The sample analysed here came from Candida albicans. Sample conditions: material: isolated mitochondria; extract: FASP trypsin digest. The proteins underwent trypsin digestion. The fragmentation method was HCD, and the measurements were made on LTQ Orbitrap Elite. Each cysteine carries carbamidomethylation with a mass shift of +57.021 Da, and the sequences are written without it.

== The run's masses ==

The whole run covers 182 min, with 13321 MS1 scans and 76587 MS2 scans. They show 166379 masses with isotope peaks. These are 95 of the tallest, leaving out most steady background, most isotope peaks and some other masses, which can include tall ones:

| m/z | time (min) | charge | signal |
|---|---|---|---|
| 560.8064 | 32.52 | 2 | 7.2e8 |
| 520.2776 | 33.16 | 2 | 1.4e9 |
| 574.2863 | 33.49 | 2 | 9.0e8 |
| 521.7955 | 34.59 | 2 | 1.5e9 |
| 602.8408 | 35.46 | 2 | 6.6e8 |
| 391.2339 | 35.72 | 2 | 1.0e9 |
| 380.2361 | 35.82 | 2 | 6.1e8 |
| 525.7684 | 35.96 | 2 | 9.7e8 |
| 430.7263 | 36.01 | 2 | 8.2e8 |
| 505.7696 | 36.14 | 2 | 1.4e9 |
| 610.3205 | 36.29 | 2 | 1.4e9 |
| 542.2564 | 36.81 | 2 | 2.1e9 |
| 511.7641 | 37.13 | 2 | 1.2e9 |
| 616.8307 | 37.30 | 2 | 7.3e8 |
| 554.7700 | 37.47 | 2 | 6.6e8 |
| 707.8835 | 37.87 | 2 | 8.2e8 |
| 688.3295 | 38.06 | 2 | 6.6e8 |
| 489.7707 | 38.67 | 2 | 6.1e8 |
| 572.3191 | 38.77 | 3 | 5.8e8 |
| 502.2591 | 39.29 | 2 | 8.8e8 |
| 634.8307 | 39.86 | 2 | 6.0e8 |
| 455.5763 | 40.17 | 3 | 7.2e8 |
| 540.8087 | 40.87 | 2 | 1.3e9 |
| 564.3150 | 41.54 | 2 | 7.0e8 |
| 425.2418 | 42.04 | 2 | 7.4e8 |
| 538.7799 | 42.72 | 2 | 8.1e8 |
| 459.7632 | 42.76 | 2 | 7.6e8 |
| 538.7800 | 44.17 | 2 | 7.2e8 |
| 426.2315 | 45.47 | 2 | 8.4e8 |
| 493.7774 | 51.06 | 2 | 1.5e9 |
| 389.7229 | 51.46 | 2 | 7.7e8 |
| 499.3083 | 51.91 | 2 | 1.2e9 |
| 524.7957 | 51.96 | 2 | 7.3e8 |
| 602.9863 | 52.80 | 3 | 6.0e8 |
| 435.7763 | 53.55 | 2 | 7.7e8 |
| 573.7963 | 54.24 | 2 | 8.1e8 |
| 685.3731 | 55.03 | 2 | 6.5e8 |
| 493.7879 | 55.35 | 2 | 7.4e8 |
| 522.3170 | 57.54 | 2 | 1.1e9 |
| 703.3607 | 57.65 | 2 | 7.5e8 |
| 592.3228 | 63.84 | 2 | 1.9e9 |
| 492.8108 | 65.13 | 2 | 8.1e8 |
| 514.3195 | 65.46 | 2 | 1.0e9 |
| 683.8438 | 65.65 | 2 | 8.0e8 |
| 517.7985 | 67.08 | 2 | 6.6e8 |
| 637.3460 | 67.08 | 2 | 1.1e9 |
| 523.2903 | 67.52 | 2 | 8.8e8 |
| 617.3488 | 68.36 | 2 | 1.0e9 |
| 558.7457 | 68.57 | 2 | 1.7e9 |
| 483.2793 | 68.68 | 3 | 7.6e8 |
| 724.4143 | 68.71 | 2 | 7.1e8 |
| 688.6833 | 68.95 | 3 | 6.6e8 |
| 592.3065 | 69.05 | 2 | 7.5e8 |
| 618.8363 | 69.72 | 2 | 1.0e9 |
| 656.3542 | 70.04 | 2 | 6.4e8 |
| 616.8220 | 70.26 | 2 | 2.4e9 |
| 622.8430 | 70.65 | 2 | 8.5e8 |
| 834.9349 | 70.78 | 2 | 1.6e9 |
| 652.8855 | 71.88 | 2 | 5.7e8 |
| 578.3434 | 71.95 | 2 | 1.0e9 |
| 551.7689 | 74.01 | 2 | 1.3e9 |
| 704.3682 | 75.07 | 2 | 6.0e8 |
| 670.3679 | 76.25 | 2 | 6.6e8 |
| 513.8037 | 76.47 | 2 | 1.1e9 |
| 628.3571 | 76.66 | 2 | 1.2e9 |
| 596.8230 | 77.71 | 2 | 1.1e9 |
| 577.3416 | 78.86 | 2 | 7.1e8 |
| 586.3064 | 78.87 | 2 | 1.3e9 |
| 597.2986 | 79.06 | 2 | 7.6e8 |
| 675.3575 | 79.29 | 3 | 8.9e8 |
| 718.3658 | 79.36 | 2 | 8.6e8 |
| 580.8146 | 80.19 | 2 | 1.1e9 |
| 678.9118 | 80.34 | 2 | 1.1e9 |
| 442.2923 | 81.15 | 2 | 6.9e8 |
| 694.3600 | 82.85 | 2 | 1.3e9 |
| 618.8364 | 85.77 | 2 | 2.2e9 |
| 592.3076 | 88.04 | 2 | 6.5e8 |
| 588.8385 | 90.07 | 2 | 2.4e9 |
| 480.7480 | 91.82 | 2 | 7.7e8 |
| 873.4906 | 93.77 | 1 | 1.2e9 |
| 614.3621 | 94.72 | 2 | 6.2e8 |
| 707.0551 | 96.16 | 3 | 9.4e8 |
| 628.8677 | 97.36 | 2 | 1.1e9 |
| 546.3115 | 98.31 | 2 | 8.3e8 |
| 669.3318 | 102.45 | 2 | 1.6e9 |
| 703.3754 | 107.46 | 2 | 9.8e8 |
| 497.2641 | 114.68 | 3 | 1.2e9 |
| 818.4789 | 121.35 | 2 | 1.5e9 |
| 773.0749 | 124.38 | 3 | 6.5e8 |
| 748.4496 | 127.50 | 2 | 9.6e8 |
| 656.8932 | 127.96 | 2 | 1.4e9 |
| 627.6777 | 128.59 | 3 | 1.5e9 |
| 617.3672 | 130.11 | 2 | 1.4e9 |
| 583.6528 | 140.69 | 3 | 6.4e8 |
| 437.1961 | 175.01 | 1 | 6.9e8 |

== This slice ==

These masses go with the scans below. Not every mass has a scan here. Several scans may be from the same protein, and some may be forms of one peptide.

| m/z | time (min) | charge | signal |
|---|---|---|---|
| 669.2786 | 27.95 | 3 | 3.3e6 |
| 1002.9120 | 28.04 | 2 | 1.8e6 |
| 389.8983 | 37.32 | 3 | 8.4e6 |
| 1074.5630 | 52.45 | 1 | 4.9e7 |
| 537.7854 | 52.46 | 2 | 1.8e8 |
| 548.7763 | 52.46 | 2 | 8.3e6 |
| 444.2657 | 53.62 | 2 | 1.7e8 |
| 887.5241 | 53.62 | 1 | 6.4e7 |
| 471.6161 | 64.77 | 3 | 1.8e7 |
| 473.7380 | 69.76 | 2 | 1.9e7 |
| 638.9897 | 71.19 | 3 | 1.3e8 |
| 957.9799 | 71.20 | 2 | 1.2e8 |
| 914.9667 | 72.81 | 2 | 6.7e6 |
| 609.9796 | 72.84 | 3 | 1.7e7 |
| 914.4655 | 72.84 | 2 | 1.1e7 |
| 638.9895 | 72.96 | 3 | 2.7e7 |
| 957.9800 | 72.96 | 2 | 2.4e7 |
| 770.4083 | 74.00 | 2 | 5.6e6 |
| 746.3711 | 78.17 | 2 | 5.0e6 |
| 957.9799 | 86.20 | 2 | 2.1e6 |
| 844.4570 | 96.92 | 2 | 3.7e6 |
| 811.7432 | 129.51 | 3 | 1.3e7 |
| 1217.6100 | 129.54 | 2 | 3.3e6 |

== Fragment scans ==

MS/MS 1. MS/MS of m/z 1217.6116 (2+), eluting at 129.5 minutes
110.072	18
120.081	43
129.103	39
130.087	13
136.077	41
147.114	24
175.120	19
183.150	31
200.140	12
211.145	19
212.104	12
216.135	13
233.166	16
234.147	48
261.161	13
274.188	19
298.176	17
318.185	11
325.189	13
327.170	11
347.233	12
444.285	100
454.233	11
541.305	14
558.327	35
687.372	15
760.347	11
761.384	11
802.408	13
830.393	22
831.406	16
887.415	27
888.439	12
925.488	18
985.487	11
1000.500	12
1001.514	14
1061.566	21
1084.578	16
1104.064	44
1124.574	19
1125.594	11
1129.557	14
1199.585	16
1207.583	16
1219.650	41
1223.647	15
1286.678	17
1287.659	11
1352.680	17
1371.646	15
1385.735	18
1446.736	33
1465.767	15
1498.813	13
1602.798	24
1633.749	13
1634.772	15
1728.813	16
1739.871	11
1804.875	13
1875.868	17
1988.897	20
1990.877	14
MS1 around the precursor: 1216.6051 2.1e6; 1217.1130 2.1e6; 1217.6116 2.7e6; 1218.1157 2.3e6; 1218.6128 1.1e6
Assigned peaks: 147.114 y1, 234.147 y2, 347.233 y3, 444.285 y4, 558.327 y5, 687.372 y6, 1061.566 y9, 1602.798 y14, 1739.871 y15, 261.161 b2, 318.185 b3, 830.393 b7, 887.415 b8, 1000.500 b9, 1371.646 b12, 1988.897 b17, 129.103 y1-H2O, 130.087 y1-NH3, 216.135 y2-H2O, 541.305 y5-NH3, 1728.813 b15-NH3, 233.166 a2, 1207.583 parent-H2O++, 183.150 PL-CO internal, 211.145 PL internal, 212.104 NP internal, 298.176 PLS internal, 325.189 NPL internal, 454.233 IENP internal, 110.072 imm. H, 120.081 imm. F
Ranked matches:
1. IFGFNNHGIQQDFNIENPLSK as its M+2 isotope (99%)
From: Phosphatidylinositol 4-phosphate-binding protein (GGA2, A0A1D8PCX6)

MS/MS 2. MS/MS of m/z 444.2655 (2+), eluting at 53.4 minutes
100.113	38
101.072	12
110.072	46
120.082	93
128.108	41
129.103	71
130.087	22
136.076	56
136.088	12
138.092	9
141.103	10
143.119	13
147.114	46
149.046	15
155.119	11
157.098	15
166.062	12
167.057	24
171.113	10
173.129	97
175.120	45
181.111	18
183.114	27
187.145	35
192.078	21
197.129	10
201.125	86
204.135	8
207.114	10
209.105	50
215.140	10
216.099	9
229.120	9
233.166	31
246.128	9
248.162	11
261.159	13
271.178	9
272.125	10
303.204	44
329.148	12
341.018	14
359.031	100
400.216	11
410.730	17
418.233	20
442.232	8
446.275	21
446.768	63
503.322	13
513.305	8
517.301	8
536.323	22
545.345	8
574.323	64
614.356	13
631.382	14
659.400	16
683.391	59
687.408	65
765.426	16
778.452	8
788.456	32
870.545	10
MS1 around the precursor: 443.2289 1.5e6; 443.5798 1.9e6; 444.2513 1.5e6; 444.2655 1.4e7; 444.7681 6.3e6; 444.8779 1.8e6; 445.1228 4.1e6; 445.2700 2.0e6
Assigned peaks: 147.114 y1, 303.204 y3, 418.233 y4, 517.301 y5, 574.323 y6, 687.408 y7, 788.456 y8, 201.125 b2, 129.103 y1-H2O, 130.087 y1-NH3, 183.114 b2-H2O, 173.129 a2, 272.125 GVD internal, 329.148 GVDG internal
Ranked matches:
1. VTLGVDGVK (99%)
From: Malate dehydrogenase (MDH1-1, Q5AMP4)

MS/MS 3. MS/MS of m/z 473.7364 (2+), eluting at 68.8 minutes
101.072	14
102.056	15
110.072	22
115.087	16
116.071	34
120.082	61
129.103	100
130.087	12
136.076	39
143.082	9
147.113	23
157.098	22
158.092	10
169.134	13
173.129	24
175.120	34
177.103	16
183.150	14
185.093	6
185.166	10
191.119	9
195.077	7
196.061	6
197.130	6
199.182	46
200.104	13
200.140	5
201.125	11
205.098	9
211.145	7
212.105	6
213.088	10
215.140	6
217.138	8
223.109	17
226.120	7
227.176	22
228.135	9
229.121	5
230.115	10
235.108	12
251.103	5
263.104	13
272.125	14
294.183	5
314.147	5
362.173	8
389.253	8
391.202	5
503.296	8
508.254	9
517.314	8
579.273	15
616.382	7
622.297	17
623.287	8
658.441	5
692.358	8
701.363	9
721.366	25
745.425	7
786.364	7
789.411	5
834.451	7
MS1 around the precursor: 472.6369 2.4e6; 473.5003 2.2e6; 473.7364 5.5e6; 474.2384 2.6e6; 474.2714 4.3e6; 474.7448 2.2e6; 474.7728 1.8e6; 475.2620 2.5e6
Assigned peaks: 116.071 y1, 230.115 y2, 157.098 b2, 272.125 b3, 212.105 y2-H2O, 213.088 y2-NH3, 129.103 a2, 314.147 AQN internal, 362.173 VDF internal, 101.072 imm. Q, 120.082 imm. F
Ranked matches:
1. GVDFVAQNP (35%)
2. anything else (65%)
From: Malate dehydrogenase (MDH1-1, Q5AMP4), if the peptide is right

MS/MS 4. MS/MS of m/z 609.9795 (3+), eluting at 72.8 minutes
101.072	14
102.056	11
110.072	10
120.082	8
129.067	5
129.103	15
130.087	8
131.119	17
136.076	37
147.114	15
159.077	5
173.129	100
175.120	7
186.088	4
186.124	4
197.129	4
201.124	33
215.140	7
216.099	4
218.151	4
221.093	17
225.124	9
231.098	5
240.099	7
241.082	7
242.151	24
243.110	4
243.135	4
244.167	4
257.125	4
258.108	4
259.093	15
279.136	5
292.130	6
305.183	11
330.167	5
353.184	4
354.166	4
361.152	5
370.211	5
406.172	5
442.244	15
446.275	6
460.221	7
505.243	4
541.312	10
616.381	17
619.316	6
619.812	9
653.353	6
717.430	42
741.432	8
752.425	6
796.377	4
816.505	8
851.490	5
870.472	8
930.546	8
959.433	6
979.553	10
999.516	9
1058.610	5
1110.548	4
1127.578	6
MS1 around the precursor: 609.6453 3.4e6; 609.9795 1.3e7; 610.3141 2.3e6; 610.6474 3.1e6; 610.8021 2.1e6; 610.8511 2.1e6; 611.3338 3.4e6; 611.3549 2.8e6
Assigned peaks: 147.114 y1, 218.151 y2, 305.183 y3, 442.244 y4, 541.312 y5, 741.432 y7, 870.472 y8, 999.516 y9, 1127.578 y10, 201.124 b2, 330.167 b3, 129.103 y1-H2O, 130.087 y1-NH3, 1110.548 y10-NH3, 619.316 y11-H2O++, 619.812 y11-NH3++, 173.129 a2, 370.211 LQQ internal, 101.072 imm. Q, 102.056 imm. E, 110.072 imm. H
Ranked matches:
1. SLEELQQEESIVHSAK as its M+1 isotope (99%)
From: Phosphatidylinositol 4-phosphate-binding protein (GGA2, A0A1D8PCX6)

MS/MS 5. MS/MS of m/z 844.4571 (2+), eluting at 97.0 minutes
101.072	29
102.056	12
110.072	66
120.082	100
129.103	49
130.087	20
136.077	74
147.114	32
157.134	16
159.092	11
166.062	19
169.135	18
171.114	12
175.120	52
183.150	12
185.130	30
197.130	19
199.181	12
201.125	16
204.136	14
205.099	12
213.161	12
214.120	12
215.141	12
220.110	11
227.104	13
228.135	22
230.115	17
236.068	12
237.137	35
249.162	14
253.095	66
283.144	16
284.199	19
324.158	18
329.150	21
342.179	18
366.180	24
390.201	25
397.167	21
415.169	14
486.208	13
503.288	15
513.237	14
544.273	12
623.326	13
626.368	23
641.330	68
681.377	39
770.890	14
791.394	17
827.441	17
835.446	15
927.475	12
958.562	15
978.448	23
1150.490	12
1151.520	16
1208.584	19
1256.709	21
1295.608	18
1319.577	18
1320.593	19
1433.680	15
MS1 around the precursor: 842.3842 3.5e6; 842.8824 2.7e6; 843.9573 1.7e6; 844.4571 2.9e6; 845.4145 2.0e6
Assigned peaks: no assignments
Ranked matches: no peptide assigned

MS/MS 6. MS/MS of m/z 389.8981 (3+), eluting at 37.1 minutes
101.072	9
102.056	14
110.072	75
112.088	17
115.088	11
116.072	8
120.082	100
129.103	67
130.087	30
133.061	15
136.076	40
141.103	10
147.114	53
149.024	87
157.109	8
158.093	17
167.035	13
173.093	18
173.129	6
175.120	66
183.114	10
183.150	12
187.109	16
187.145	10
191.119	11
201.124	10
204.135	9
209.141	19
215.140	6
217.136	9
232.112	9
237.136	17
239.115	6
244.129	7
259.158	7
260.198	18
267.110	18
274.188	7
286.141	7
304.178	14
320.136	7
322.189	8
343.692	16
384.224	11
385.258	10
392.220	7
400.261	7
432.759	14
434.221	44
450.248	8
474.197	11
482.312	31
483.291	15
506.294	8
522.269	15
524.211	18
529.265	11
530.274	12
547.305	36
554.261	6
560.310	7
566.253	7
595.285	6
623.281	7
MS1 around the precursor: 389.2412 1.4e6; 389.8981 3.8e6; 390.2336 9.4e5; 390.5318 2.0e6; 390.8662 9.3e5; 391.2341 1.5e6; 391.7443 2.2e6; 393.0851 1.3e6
Assigned peaks: 175.120 y1, 385.258 y3, 482.312 y4, 432.759 y7++, 506.294 y8++, 304.178 b2, 530.274 b4, 343.692 b5++, 392.220 b6++, 157.109 y1-H2O, 158.093 y1-NH3, 384.224 parent-NH3+++, 102.056 imm. E, 112.088 imm. R-NH3, 120.082 imm. F
Ranked matches:
1. RFPERPPLR (99%)
From: Phosphatidylinositol 4-phosphate-binding protein (GGA2, A0A1D8PCX6)

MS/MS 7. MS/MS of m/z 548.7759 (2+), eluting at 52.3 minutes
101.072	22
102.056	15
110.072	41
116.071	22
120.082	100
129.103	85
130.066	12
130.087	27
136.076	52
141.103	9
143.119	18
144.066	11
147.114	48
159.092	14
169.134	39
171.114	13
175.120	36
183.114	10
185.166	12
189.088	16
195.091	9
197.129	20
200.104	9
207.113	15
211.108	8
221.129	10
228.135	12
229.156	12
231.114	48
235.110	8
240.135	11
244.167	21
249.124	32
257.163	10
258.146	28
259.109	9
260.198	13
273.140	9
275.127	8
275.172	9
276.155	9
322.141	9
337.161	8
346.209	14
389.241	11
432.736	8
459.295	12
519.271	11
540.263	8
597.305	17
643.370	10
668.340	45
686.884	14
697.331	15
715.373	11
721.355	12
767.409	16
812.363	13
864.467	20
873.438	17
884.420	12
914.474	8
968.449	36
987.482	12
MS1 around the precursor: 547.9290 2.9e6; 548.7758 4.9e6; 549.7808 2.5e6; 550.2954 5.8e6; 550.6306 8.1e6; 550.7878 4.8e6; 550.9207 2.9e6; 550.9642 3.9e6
Assigned peaks: 116.071 y1, 812.363 y7, 968.449 y9, 668.340 b6, 721.355 b7-H2O, 540.263 parent-NH3++, 101.072 imm. Q, 120.082 imm. F
Ranked matches:
1. KGVDFVAQNP plus a sodium ion in place of a proton (+21.982 Da), site not determined (35%)
2. anything else (65%)
From: Malate dehydrogenase (MDH1-1, Q5AMP4), if the peptide is right

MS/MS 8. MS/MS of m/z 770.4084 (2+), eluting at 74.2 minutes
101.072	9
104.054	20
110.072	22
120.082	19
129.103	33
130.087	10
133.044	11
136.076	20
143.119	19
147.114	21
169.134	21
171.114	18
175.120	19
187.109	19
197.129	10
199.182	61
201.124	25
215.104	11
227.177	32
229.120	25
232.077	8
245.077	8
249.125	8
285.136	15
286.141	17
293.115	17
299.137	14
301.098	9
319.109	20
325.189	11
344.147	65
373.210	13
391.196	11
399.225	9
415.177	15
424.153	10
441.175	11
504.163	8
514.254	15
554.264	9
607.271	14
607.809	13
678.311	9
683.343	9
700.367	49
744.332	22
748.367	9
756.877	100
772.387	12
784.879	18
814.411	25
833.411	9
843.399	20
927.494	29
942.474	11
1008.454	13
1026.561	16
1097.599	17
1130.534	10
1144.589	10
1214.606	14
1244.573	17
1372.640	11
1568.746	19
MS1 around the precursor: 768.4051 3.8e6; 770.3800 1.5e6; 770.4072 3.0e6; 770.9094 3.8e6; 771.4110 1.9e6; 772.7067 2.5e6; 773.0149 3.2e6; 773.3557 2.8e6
Assigned peaks: 147.114 y1, 700.367 y6, 814.411 y7, 927.494 y8, 1026.561 y9, 1097.599 y10, 229.120 b2, 344.147 b3, 514.254 b5, 129.103 y1-H2O, 130.087 y1-NH3, 683.343 y6-NH3, 201.124 a2, 286.141 DVA internal, 325.189 LNP internal, 441.175 NPND internal, 554.264 PNDNL internal
Ranked matches:
1. VEDVAVLNPNDNLK (99%)
From: Phosphatidylinositol 4-phosphate-binding protein (GGA2, A0A1D8PCX6)

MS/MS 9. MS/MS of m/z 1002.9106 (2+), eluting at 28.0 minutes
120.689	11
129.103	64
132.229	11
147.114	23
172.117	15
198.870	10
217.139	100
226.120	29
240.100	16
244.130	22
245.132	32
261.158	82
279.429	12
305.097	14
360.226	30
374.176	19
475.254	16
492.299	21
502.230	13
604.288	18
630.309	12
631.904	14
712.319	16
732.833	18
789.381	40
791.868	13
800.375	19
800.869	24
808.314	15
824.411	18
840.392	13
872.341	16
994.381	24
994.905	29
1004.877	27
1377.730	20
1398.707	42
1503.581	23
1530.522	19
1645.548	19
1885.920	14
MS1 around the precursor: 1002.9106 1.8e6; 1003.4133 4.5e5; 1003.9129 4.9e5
Assigned peaks: 147.114 y1, 261.158 y2, 360.226 y3, 475.254 y4, 604.288 y5, 1503.581 y13, 245.132 b2, 374.176 b3, 502.230 b4, 129.103 y1-H2O, 244.130 y2-NH3, 872.341 y15-NH3++, 217.139 a2, 994.381 parent-NH3++
Ranked matches:
1. MIEQSSDHDDNEEDVNK (99%)
From: Phosphatidylinositol 4-phosphate-binding protein (GGA2, A0A1D8PCX6)

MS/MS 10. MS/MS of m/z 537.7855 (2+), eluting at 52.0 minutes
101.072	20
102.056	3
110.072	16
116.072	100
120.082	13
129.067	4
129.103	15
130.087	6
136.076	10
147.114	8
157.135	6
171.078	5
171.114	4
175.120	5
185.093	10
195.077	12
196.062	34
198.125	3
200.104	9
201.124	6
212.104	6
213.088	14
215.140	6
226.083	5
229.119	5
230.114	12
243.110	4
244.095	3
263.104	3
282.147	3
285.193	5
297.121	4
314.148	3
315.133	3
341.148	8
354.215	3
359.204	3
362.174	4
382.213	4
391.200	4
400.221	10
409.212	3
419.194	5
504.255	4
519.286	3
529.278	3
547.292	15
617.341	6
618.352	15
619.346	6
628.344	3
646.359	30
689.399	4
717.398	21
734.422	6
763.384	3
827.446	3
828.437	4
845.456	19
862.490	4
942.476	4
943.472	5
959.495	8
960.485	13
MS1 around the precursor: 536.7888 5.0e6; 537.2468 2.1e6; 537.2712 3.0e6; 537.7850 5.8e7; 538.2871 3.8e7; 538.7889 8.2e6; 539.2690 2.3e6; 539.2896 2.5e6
Assigned peaks: 116.072 y1, 230.114 y2, 285.193 b3, 400.221 b4, 547.292 b5, 646.359 b6, 717.398 b7, 359.204 b7++, 845.456 b8, 959.495 b9, 212.104 y2-H2O, 213.088 y2-NH3, 341.148 y3-NH3, 382.213 b4-H2O, 628.344 b6-H2O, 827.446 b8-H2O, 828.437 b8-NH3, 942.476 b9-NH3, 689.399 a7, 529.278 parent-NH3++, 171.114 VA internal, 200.104 AQ internal, 243.110 QN internal, 263.104 DF internal, 314.148 AQN internal, 362.174 VDF internal, 419.194 GVDF internal, 101.072 imm. Q, 120.082 imm. F, 943.472 b9-NH3 iso1
Ranked matches:
1. KGVDFVAQNP (99%)
From: Malate dehydrogenase (MDH1-1, Q5AMP4)

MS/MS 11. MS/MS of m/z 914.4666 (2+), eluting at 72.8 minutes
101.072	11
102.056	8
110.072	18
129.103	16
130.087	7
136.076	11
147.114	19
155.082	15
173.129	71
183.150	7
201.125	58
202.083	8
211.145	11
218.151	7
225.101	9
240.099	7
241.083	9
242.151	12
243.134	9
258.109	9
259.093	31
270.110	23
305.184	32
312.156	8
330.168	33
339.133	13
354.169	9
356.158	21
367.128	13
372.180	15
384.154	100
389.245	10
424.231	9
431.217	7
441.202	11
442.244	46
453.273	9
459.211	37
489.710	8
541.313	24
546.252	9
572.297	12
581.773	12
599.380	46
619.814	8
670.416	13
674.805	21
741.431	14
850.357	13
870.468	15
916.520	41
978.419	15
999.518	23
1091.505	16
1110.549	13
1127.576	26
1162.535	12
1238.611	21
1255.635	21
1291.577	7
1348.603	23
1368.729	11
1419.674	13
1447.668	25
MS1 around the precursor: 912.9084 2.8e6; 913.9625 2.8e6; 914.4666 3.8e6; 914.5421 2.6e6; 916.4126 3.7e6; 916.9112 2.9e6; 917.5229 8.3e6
Assigned peaks: 147.114 y1, 218.151 y2, 305.184 y3, 442.244 y4, 541.313 y5, 741.431 y7, 870.468 y8, 999.518 y9, 1127.576 y10, 1255.635 y11, 1368.729 y12, 201.125 b2, 330.168 b3, 459.211 b4, 572.297 b5, 129.103 y1-H2O, 130.087 y1-NH3, 424.231 y4-H2O, 1110.549 y10-NH3, 1238.611 y11-NH3, 619.814 y11-NH3++, 312.156 b3-H2O, 441.202 b4-H2O, 173.129 a2, 431.217 a4, 225.101 HS internal, 240.099 QE-H2O internal, 241.083 EE-H2O internal, 242.151 LQ internal, 243.134 LE internal, 258.109 QE internal, 259.093 EE internal, 354.169 LEE-H2O internal, 372.180 LEE internal, 101.072 imm. Q, 102.056 imm. E, 110.072 imm. H
Ranked matches:
1. SLEELQQEESIVHSAK as its M+1 isotope (99%)
From: Phosphatidylinositol 4-phosphate-binding protein (GGA2, A0A1D8PCX6)

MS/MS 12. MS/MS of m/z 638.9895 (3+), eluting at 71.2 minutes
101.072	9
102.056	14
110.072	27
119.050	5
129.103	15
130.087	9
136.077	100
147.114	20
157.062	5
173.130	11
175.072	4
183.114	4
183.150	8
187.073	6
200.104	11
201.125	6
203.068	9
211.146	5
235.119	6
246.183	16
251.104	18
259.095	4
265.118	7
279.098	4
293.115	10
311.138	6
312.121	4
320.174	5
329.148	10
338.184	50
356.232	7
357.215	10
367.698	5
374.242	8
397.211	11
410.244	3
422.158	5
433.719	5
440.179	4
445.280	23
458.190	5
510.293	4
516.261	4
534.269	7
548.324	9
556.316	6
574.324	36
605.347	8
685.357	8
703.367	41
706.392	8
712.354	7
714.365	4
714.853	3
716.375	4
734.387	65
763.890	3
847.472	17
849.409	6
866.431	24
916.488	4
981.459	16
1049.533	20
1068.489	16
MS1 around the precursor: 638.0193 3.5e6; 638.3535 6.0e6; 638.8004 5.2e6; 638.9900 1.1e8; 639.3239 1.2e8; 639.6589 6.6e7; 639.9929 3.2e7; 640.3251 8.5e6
Assigned peaks: 147.114 y1, 246.183 y2, 374.242 y3, 445.280 y4, 574.324 y5, 703.367 y6, 866.431 y7, 433.719 y7++, 981.459 y8, 1068.489 y9, 201.125 b2, 338.184 b3, 548.324 b5, 605.347 b6, 734.387 b7, 367.698 b7++, 847.472 b8, 1049.533 b10, 129.103 y1-H2O, 130.087 y1-NH3, 356.232 y3-H2O, 357.215 y3-NH3, 556.316 y5-H2O, 685.357 y6-H2O, 849.409 y7-NH3, 183.114 b2-H2O, 320.174 b3-H2O, 716.375 b7-H2O, 916.488 b9-H2O, 516.261 b10-H2O++, 173.130 a2, 706.392 a7, 175.072 SD-CO internal, 183.150 PI-CO internal, 187.073 GE internal, 200.104 AQ internal, 203.068 SD internal, 211.146 PI internal, 235.119 HP internal, 251.104 DY-CO internal, 259.095 EE internal, 265.118 YE-CO internal, 279.098 DY internal, 293.115 YE internal, 311.138 EAQ-H2O internal, 329.148 EAQ internal, 397.211 PIGE internal, 422.158 YEE internal, 458.190 EEAQ internal, 510.293 PIGEI internal, 101.072 imm. Q, 102.056 imm. E, 110.072 imm. H, 136.077 imm. Y
Ranked matches:
1. TVHPIGEISDYEEAQVK (99%)
From: Malate dehydrogenase (MDH1-1, Q5AMP4)

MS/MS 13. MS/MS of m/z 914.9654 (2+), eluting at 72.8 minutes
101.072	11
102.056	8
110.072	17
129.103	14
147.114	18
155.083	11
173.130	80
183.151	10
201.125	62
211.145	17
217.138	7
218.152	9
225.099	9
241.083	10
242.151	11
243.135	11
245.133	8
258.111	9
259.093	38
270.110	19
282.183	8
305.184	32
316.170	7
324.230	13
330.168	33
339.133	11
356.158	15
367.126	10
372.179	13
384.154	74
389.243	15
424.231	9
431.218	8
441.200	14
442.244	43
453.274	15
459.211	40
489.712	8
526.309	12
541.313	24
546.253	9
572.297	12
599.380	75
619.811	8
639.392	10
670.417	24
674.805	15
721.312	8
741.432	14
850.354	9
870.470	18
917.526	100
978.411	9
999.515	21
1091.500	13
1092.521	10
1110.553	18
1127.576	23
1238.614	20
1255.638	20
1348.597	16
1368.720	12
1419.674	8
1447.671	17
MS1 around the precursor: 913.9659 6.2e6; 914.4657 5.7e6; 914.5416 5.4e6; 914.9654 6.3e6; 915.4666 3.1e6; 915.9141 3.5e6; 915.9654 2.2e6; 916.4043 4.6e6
Assigned peaks: 147.114 y1, 218.152 y2, 305.184 y3, 442.244 y4, 541.313 y5, 741.432 y7, 870.470 y8, 999.515 y9, 1127.576 y10, 1255.638 y11, 1368.720 y12, 201.125 b2, 330.168 b3, 459.211 b4, 572.297 b5, 129.103 y1-H2O, 424.231 y4-H2O, 1110.553 y10-NH3, 1238.614 y11-NH3, 619.811 y11-NH3++, 441.200 b4-H2O, 173.130 a2, 431.218 a4, 225.099 HS internal, 241.083 EE-H2O internal, 242.151 LQ internal, 243.135 LE internal, 258.111 QE internal, 259.093 EE internal, 372.179 LEE internal, 101.072 imm. Q, 102.056 imm. E, 110.072 imm. H
Ranked matches:
1. SLEELQQEESIVHSAK as its M+2 isotope (99%)
From: Phosphatidylinositol 4-phosphate-binding protein (GGA2, A0A1D8PCX6)

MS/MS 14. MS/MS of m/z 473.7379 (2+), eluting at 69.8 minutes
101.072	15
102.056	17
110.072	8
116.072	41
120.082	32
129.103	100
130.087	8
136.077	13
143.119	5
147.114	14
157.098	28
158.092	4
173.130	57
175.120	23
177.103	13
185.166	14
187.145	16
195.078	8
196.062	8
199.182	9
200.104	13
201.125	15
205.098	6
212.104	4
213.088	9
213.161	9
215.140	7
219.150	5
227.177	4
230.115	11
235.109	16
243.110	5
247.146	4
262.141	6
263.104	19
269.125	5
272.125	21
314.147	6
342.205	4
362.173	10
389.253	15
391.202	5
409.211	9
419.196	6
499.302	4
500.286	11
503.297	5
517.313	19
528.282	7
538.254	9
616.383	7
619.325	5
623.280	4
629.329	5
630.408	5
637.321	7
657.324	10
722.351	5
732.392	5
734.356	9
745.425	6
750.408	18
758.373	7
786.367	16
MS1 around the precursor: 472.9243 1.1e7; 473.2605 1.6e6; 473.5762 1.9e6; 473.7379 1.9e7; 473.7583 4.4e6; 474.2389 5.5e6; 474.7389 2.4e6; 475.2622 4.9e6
Against scan 10, the neutral mass is about 128.10 Da lighter. Recurring here: that scan's y1 and y2. Moved by the same mass: that scan's b3 to 157.098 (b2 here), b4 to 272.125 (b3 here), b5 to 419.196 (b4 here).
Assigned peaks: 116.072 y1, 230.115 y2, 528.282 y5, 157.098 b2, 272.125 b3, 419.196 b4, 212.104 y2-H2O, 213.088 y2-NH3, 129.103 a2, 391.202 a4, 314.147 AQN internal, 362.173 VDF internal, 101.072 imm. Q, 120.082 imm. F
Ranked matches:
1. GVDFVAQNP (75%)
2. anything else (25%)
From: Malate dehydrogenase (MDH1-1, Q5AMP4), if the peptide is right

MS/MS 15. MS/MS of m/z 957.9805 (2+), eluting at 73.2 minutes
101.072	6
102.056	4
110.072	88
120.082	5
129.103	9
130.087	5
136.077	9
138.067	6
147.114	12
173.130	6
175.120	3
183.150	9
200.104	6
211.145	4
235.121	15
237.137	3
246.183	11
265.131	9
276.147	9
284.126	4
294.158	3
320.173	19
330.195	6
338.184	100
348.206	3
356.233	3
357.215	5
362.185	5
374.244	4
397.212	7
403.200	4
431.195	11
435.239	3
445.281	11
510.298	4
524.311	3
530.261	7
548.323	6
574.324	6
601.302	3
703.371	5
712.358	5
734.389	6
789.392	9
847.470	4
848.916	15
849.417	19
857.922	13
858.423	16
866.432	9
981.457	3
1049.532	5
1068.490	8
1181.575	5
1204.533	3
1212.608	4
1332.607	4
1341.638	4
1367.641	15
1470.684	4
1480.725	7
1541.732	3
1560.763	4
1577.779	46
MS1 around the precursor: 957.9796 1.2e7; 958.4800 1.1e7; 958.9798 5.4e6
Same neutral mass as scan 12, at another charge, but 2 min later. Shared peaks include that scan's y2, y3, y4, y5, y6, y7, y8 and y9.
Assigned peaks: 147.114 y1, 246.183 y2, 374.244 y3, 445.281 y4, 574.324 y5, 703.371 y6, 866.432 y7, 981.457 y8, 1068.490 y9, 1181.575 y10, 1367.641 y12, 1480.725 y13, 1577.779 y14, 789.392 y14++, 857.922 y15++, 338.184 b3, 435.239 b4, 548.323 b5, 734.389 b7, 847.470 b8, 1049.532 b10, 1212.608 b11, 1341.638 b12, 1470.684 b13, 1541.732 b14, 129.103 y1-H2O, 130.087 y1-NH3, 356.233 y3-H2O, 357.215 y3-NH3, 1560.763 y14-NH3, 848.916 y15-H2O++, 849.417 y15-NH3++, 320.173 b3-H2O, 173.130 a2, 183.150 PI-CO internal, 200.104 AQ internal, 211.145 PI internal, 235.121 HP internal, 237.137 VH internal, 348.206 HPI internal, 397.212 PIGE internal, 510.298 PIGEI internal, 101.072 imm. Q, 102.056 imm. E, 110.072 imm. H, 136.077 imm. Y, 858.423 y15++ iso1
Ranked matches:
1. TVHPIGEISDYEEAQVK (99%)
From: Malate dehydrogenase (MDH1-1, Q5AMP4)

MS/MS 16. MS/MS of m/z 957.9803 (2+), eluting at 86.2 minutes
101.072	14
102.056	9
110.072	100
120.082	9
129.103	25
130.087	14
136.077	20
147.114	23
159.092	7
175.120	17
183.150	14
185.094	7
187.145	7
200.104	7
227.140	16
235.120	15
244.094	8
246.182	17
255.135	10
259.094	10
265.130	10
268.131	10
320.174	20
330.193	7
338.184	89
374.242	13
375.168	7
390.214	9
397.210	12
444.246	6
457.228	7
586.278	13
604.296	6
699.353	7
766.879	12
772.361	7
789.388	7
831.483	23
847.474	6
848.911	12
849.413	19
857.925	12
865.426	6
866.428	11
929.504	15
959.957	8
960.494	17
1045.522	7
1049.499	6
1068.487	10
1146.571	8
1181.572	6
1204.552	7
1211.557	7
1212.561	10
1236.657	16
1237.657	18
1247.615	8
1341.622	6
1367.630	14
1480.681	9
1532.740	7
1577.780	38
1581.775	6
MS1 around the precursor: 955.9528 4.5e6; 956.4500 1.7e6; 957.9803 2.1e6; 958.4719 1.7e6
The same precursor as scan 15, but 13 min later. Shared peaks include scan 15's y3, y7, y9, y10, y12, y14, y14++ and y15++.
Assigned peaks: 147.114 y1, 246.182 y2, 374.242 y3, 866.428 y7, 1068.487 y9, 1181.572 y10, 1367.630 y12, 1577.780 y14, 789.388 y14++, 857.925 y15++, 338.184 b3, 847.474 b8, 1341.622 b12, 129.103 y1-H2O, 130.087 y1-NH3, 849.413 y7-NH3, 848.911 y15-H2O++, 320.174 b3-H2O, 200.104 AQ internal, 235.120 HP internal, 259.094 EE internal, 397.210 PIGE internal, 101.072 imm. Q, 102.056 imm. E, 110.072 imm. H, 136.077 imm. Y
Ranked matches:
1. TVHPIGEISDYEEAQVK (99%)
From: Malate dehydrogenase (MDH1-1, Q5AMP4)

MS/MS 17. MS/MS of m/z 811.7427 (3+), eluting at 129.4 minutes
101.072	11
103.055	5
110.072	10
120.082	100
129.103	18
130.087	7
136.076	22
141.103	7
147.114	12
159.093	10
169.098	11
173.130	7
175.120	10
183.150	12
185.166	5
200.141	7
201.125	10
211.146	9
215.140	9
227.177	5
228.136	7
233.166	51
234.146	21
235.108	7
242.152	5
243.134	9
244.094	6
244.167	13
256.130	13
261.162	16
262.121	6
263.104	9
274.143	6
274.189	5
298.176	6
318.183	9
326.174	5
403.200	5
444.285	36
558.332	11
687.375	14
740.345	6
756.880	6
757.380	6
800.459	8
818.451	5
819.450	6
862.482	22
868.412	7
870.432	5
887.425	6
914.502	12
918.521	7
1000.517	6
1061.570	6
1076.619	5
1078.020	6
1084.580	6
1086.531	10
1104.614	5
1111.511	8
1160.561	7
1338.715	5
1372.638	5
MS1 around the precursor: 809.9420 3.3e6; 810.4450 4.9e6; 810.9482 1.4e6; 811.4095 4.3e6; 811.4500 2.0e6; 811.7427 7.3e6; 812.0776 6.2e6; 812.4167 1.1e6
Assigned peaks: 147.114 y1, 234.146 y2, 444.285 y4, 558.332 y5, 687.375 y6, 800.459 y7, 914.502 y8, 1061.570 y9, 870.432 y15++, 1086.531 y19++, 261.162 b2, 318.183 b3, 887.425 b8, 1000.517 b9, 129.103 y1-H2O, 130.087 y1-NH3, 1078.020 y19-NH3++, 233.166 a2, 173.130 LS-CO internal, 183.150 PL-CO internal, 200.141 NI-CO internal, 201.125 LS internal, 211.146 PL internal, 215.140 IE-CO internal, 228.136 NI internal, 235.108 DF-CO internal, 242.152 IQ internal, 243.134 IE internal, 244.094 QD internal, 262.121 FN internal, 263.104 DF internal, 298.176 PLS internal, 101.072 imm. Q, 110.072 imm. H, 120.082 imm. F
Ranked matches:
1. IFGFNNHGIQQDFNIENPLSK as its M+1 isotope (95%)
From: Phosphatidylinositol 4-phosphate-binding protein (GGA2, A0A1D8PCX6)

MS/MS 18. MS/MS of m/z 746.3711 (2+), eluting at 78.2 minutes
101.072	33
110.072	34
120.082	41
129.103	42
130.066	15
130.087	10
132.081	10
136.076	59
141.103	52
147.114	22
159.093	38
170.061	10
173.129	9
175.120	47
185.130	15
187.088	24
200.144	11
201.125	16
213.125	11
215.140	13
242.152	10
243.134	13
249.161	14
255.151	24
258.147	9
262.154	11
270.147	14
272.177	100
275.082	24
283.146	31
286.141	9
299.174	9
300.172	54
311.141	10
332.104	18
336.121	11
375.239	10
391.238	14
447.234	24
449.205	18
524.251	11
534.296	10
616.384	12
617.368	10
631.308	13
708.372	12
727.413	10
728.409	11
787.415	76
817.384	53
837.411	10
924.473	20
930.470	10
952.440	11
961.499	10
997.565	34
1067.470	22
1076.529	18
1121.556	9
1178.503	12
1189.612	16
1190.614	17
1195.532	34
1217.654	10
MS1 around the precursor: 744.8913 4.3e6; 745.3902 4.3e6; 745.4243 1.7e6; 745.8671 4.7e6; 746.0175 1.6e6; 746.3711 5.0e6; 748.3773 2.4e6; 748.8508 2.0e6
Assigned peaks: 175.120 y1, 262.154 y2, 375.239 y3, 616.384 y5, 997.565 y8, 1217.654 y10, 275.082 b2, 332.104 b3, 101.072 imm. Q, 110.072 imm. H, 120.082 imm. F, 136.076 imm. Y
Ranked matches:
1. NCGYPFHLQISR (90%)
From: Phosphatidylinositol 4-phosphate-binding protein (GGA2, A0A1D8PCX6)

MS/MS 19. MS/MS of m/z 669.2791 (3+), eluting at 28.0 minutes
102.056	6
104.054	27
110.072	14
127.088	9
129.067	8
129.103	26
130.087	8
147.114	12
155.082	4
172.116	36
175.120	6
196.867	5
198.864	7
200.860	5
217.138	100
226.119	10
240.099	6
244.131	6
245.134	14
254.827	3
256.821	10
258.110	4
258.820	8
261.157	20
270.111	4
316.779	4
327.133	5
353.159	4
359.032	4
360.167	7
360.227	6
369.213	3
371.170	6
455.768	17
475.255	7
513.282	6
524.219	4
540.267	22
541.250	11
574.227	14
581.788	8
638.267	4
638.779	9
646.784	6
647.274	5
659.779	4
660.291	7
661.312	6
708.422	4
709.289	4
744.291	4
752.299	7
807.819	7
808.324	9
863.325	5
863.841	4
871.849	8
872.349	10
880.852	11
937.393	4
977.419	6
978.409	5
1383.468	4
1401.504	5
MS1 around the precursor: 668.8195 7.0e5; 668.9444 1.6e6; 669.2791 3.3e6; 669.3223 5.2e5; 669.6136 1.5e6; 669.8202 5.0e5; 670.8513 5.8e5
Assigned peaks: 147.114 y1, 261.157 y2, 360.227 y3, 475.255 y4, 752.299 y13++, 880.852 y15++, 937.393 y16++, 245.134 b2, 129.103 y1-H2O, 130.087 y1-NH3, 244.131 y2-NH3, 807.819 y14-NH3++, 871.849 y15-H2O++, 863.841 b15-H2O++, 217.138 a2, 240.099 EQ-H2O internal, 258.110 EQ internal, 102.056 imm. E, 104.054 imm. M, 110.072 imm. H, 808.324 y14-NH3++ iso1, 872.349 y15-H2O++ iso1
Ranked matches:
1. MIEQSSDHDDNEEDVNK as its M+1 isotope (99%)
From: Phosphatidylinositol 4-phosphate-binding protein (GGA2, A0A1D8PCX6)

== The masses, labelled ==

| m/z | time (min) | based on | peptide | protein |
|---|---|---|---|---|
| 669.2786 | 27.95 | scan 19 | MIEQSSDHDDNEEDVNK as its M+1 isotope | GGA2 |
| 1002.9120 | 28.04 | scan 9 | MIEQSSDHDDNEEDVNK | GGA2 |
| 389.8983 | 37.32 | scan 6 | RFPERPPLR | GGA2 |
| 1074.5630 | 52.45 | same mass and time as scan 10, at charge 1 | KGVDFVAQNP | MDH1-1 |
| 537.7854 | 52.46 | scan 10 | KGVDFVAQNP | MDH1-1 |
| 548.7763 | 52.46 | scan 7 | KGVDFVAQNP with a sodium ion in place of a proton (+21.982 Da) (unlocalised) (only a guess) | MDH1-1, if the peptide is right |
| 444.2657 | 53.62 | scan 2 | VTLGVDGVK | MDH1-1 |
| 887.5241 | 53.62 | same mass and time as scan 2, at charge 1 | VTLGVDGVK | MDH1-1 |
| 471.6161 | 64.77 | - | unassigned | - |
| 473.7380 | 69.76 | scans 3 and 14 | GVDFVAQNP (uncertain) | MDH1-1, if the peptide is right |
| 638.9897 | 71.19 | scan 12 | TVHPIGEISDYEEAQVK | MDH1-1 |
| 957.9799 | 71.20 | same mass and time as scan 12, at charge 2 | TVHPIGEISDYEEAQVK | MDH1-1 |
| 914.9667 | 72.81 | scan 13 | SLEELQQEESIVHSAK as its M+2 isotope | GGA2 |
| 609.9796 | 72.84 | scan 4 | SLEELQQEESIVHSAK as its M+1 isotope | GGA2 |
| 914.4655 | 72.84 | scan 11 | SLEELQQEESIVHSAK as its M+1 isotope | GGA2 |
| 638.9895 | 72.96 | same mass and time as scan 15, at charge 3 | TVHPIGEISDYEEAQVK | MDH1-1 |
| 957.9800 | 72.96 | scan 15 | TVHPIGEISDYEEAQVK | MDH1-1 |
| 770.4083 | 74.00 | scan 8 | VEDVAVLNPNDNLK | GGA2 |
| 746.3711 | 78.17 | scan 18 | NCGYPFHLQISR | GGA2 |
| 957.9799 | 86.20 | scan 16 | TVHPIGEISDYEEAQVK | MDH1-1 |
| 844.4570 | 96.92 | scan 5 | unassigned | - |
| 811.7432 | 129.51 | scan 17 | IFGFNNHGIQQDFNIENPLSK as its M+1 isotope | GGA2 |
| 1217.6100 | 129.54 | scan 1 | IFGFNNHGIQQDFNIENPLSK as its M+2 isotope | GGA2 |

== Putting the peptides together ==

- Scans 1, 4, 6, 8, 9, 11, 13, 17, 18 and 19: 6 peptides of Phosphatidylinositol 4-phosphate-binding protein (GGA2, A0A1D8PCX6). These scans cover residues 81-92, 102-110, 161-190, 281-297 and 538-558 of its 584 residues.
- Scans 2, 10, 12, 15 and 16: 3 peptides of Malate dehydrogenase (MDH1-1, Q5AMP4). These scans cover residues 286-311 and 323-332 of its 332 residues. Scans 3, 7 and 14 may belong here too.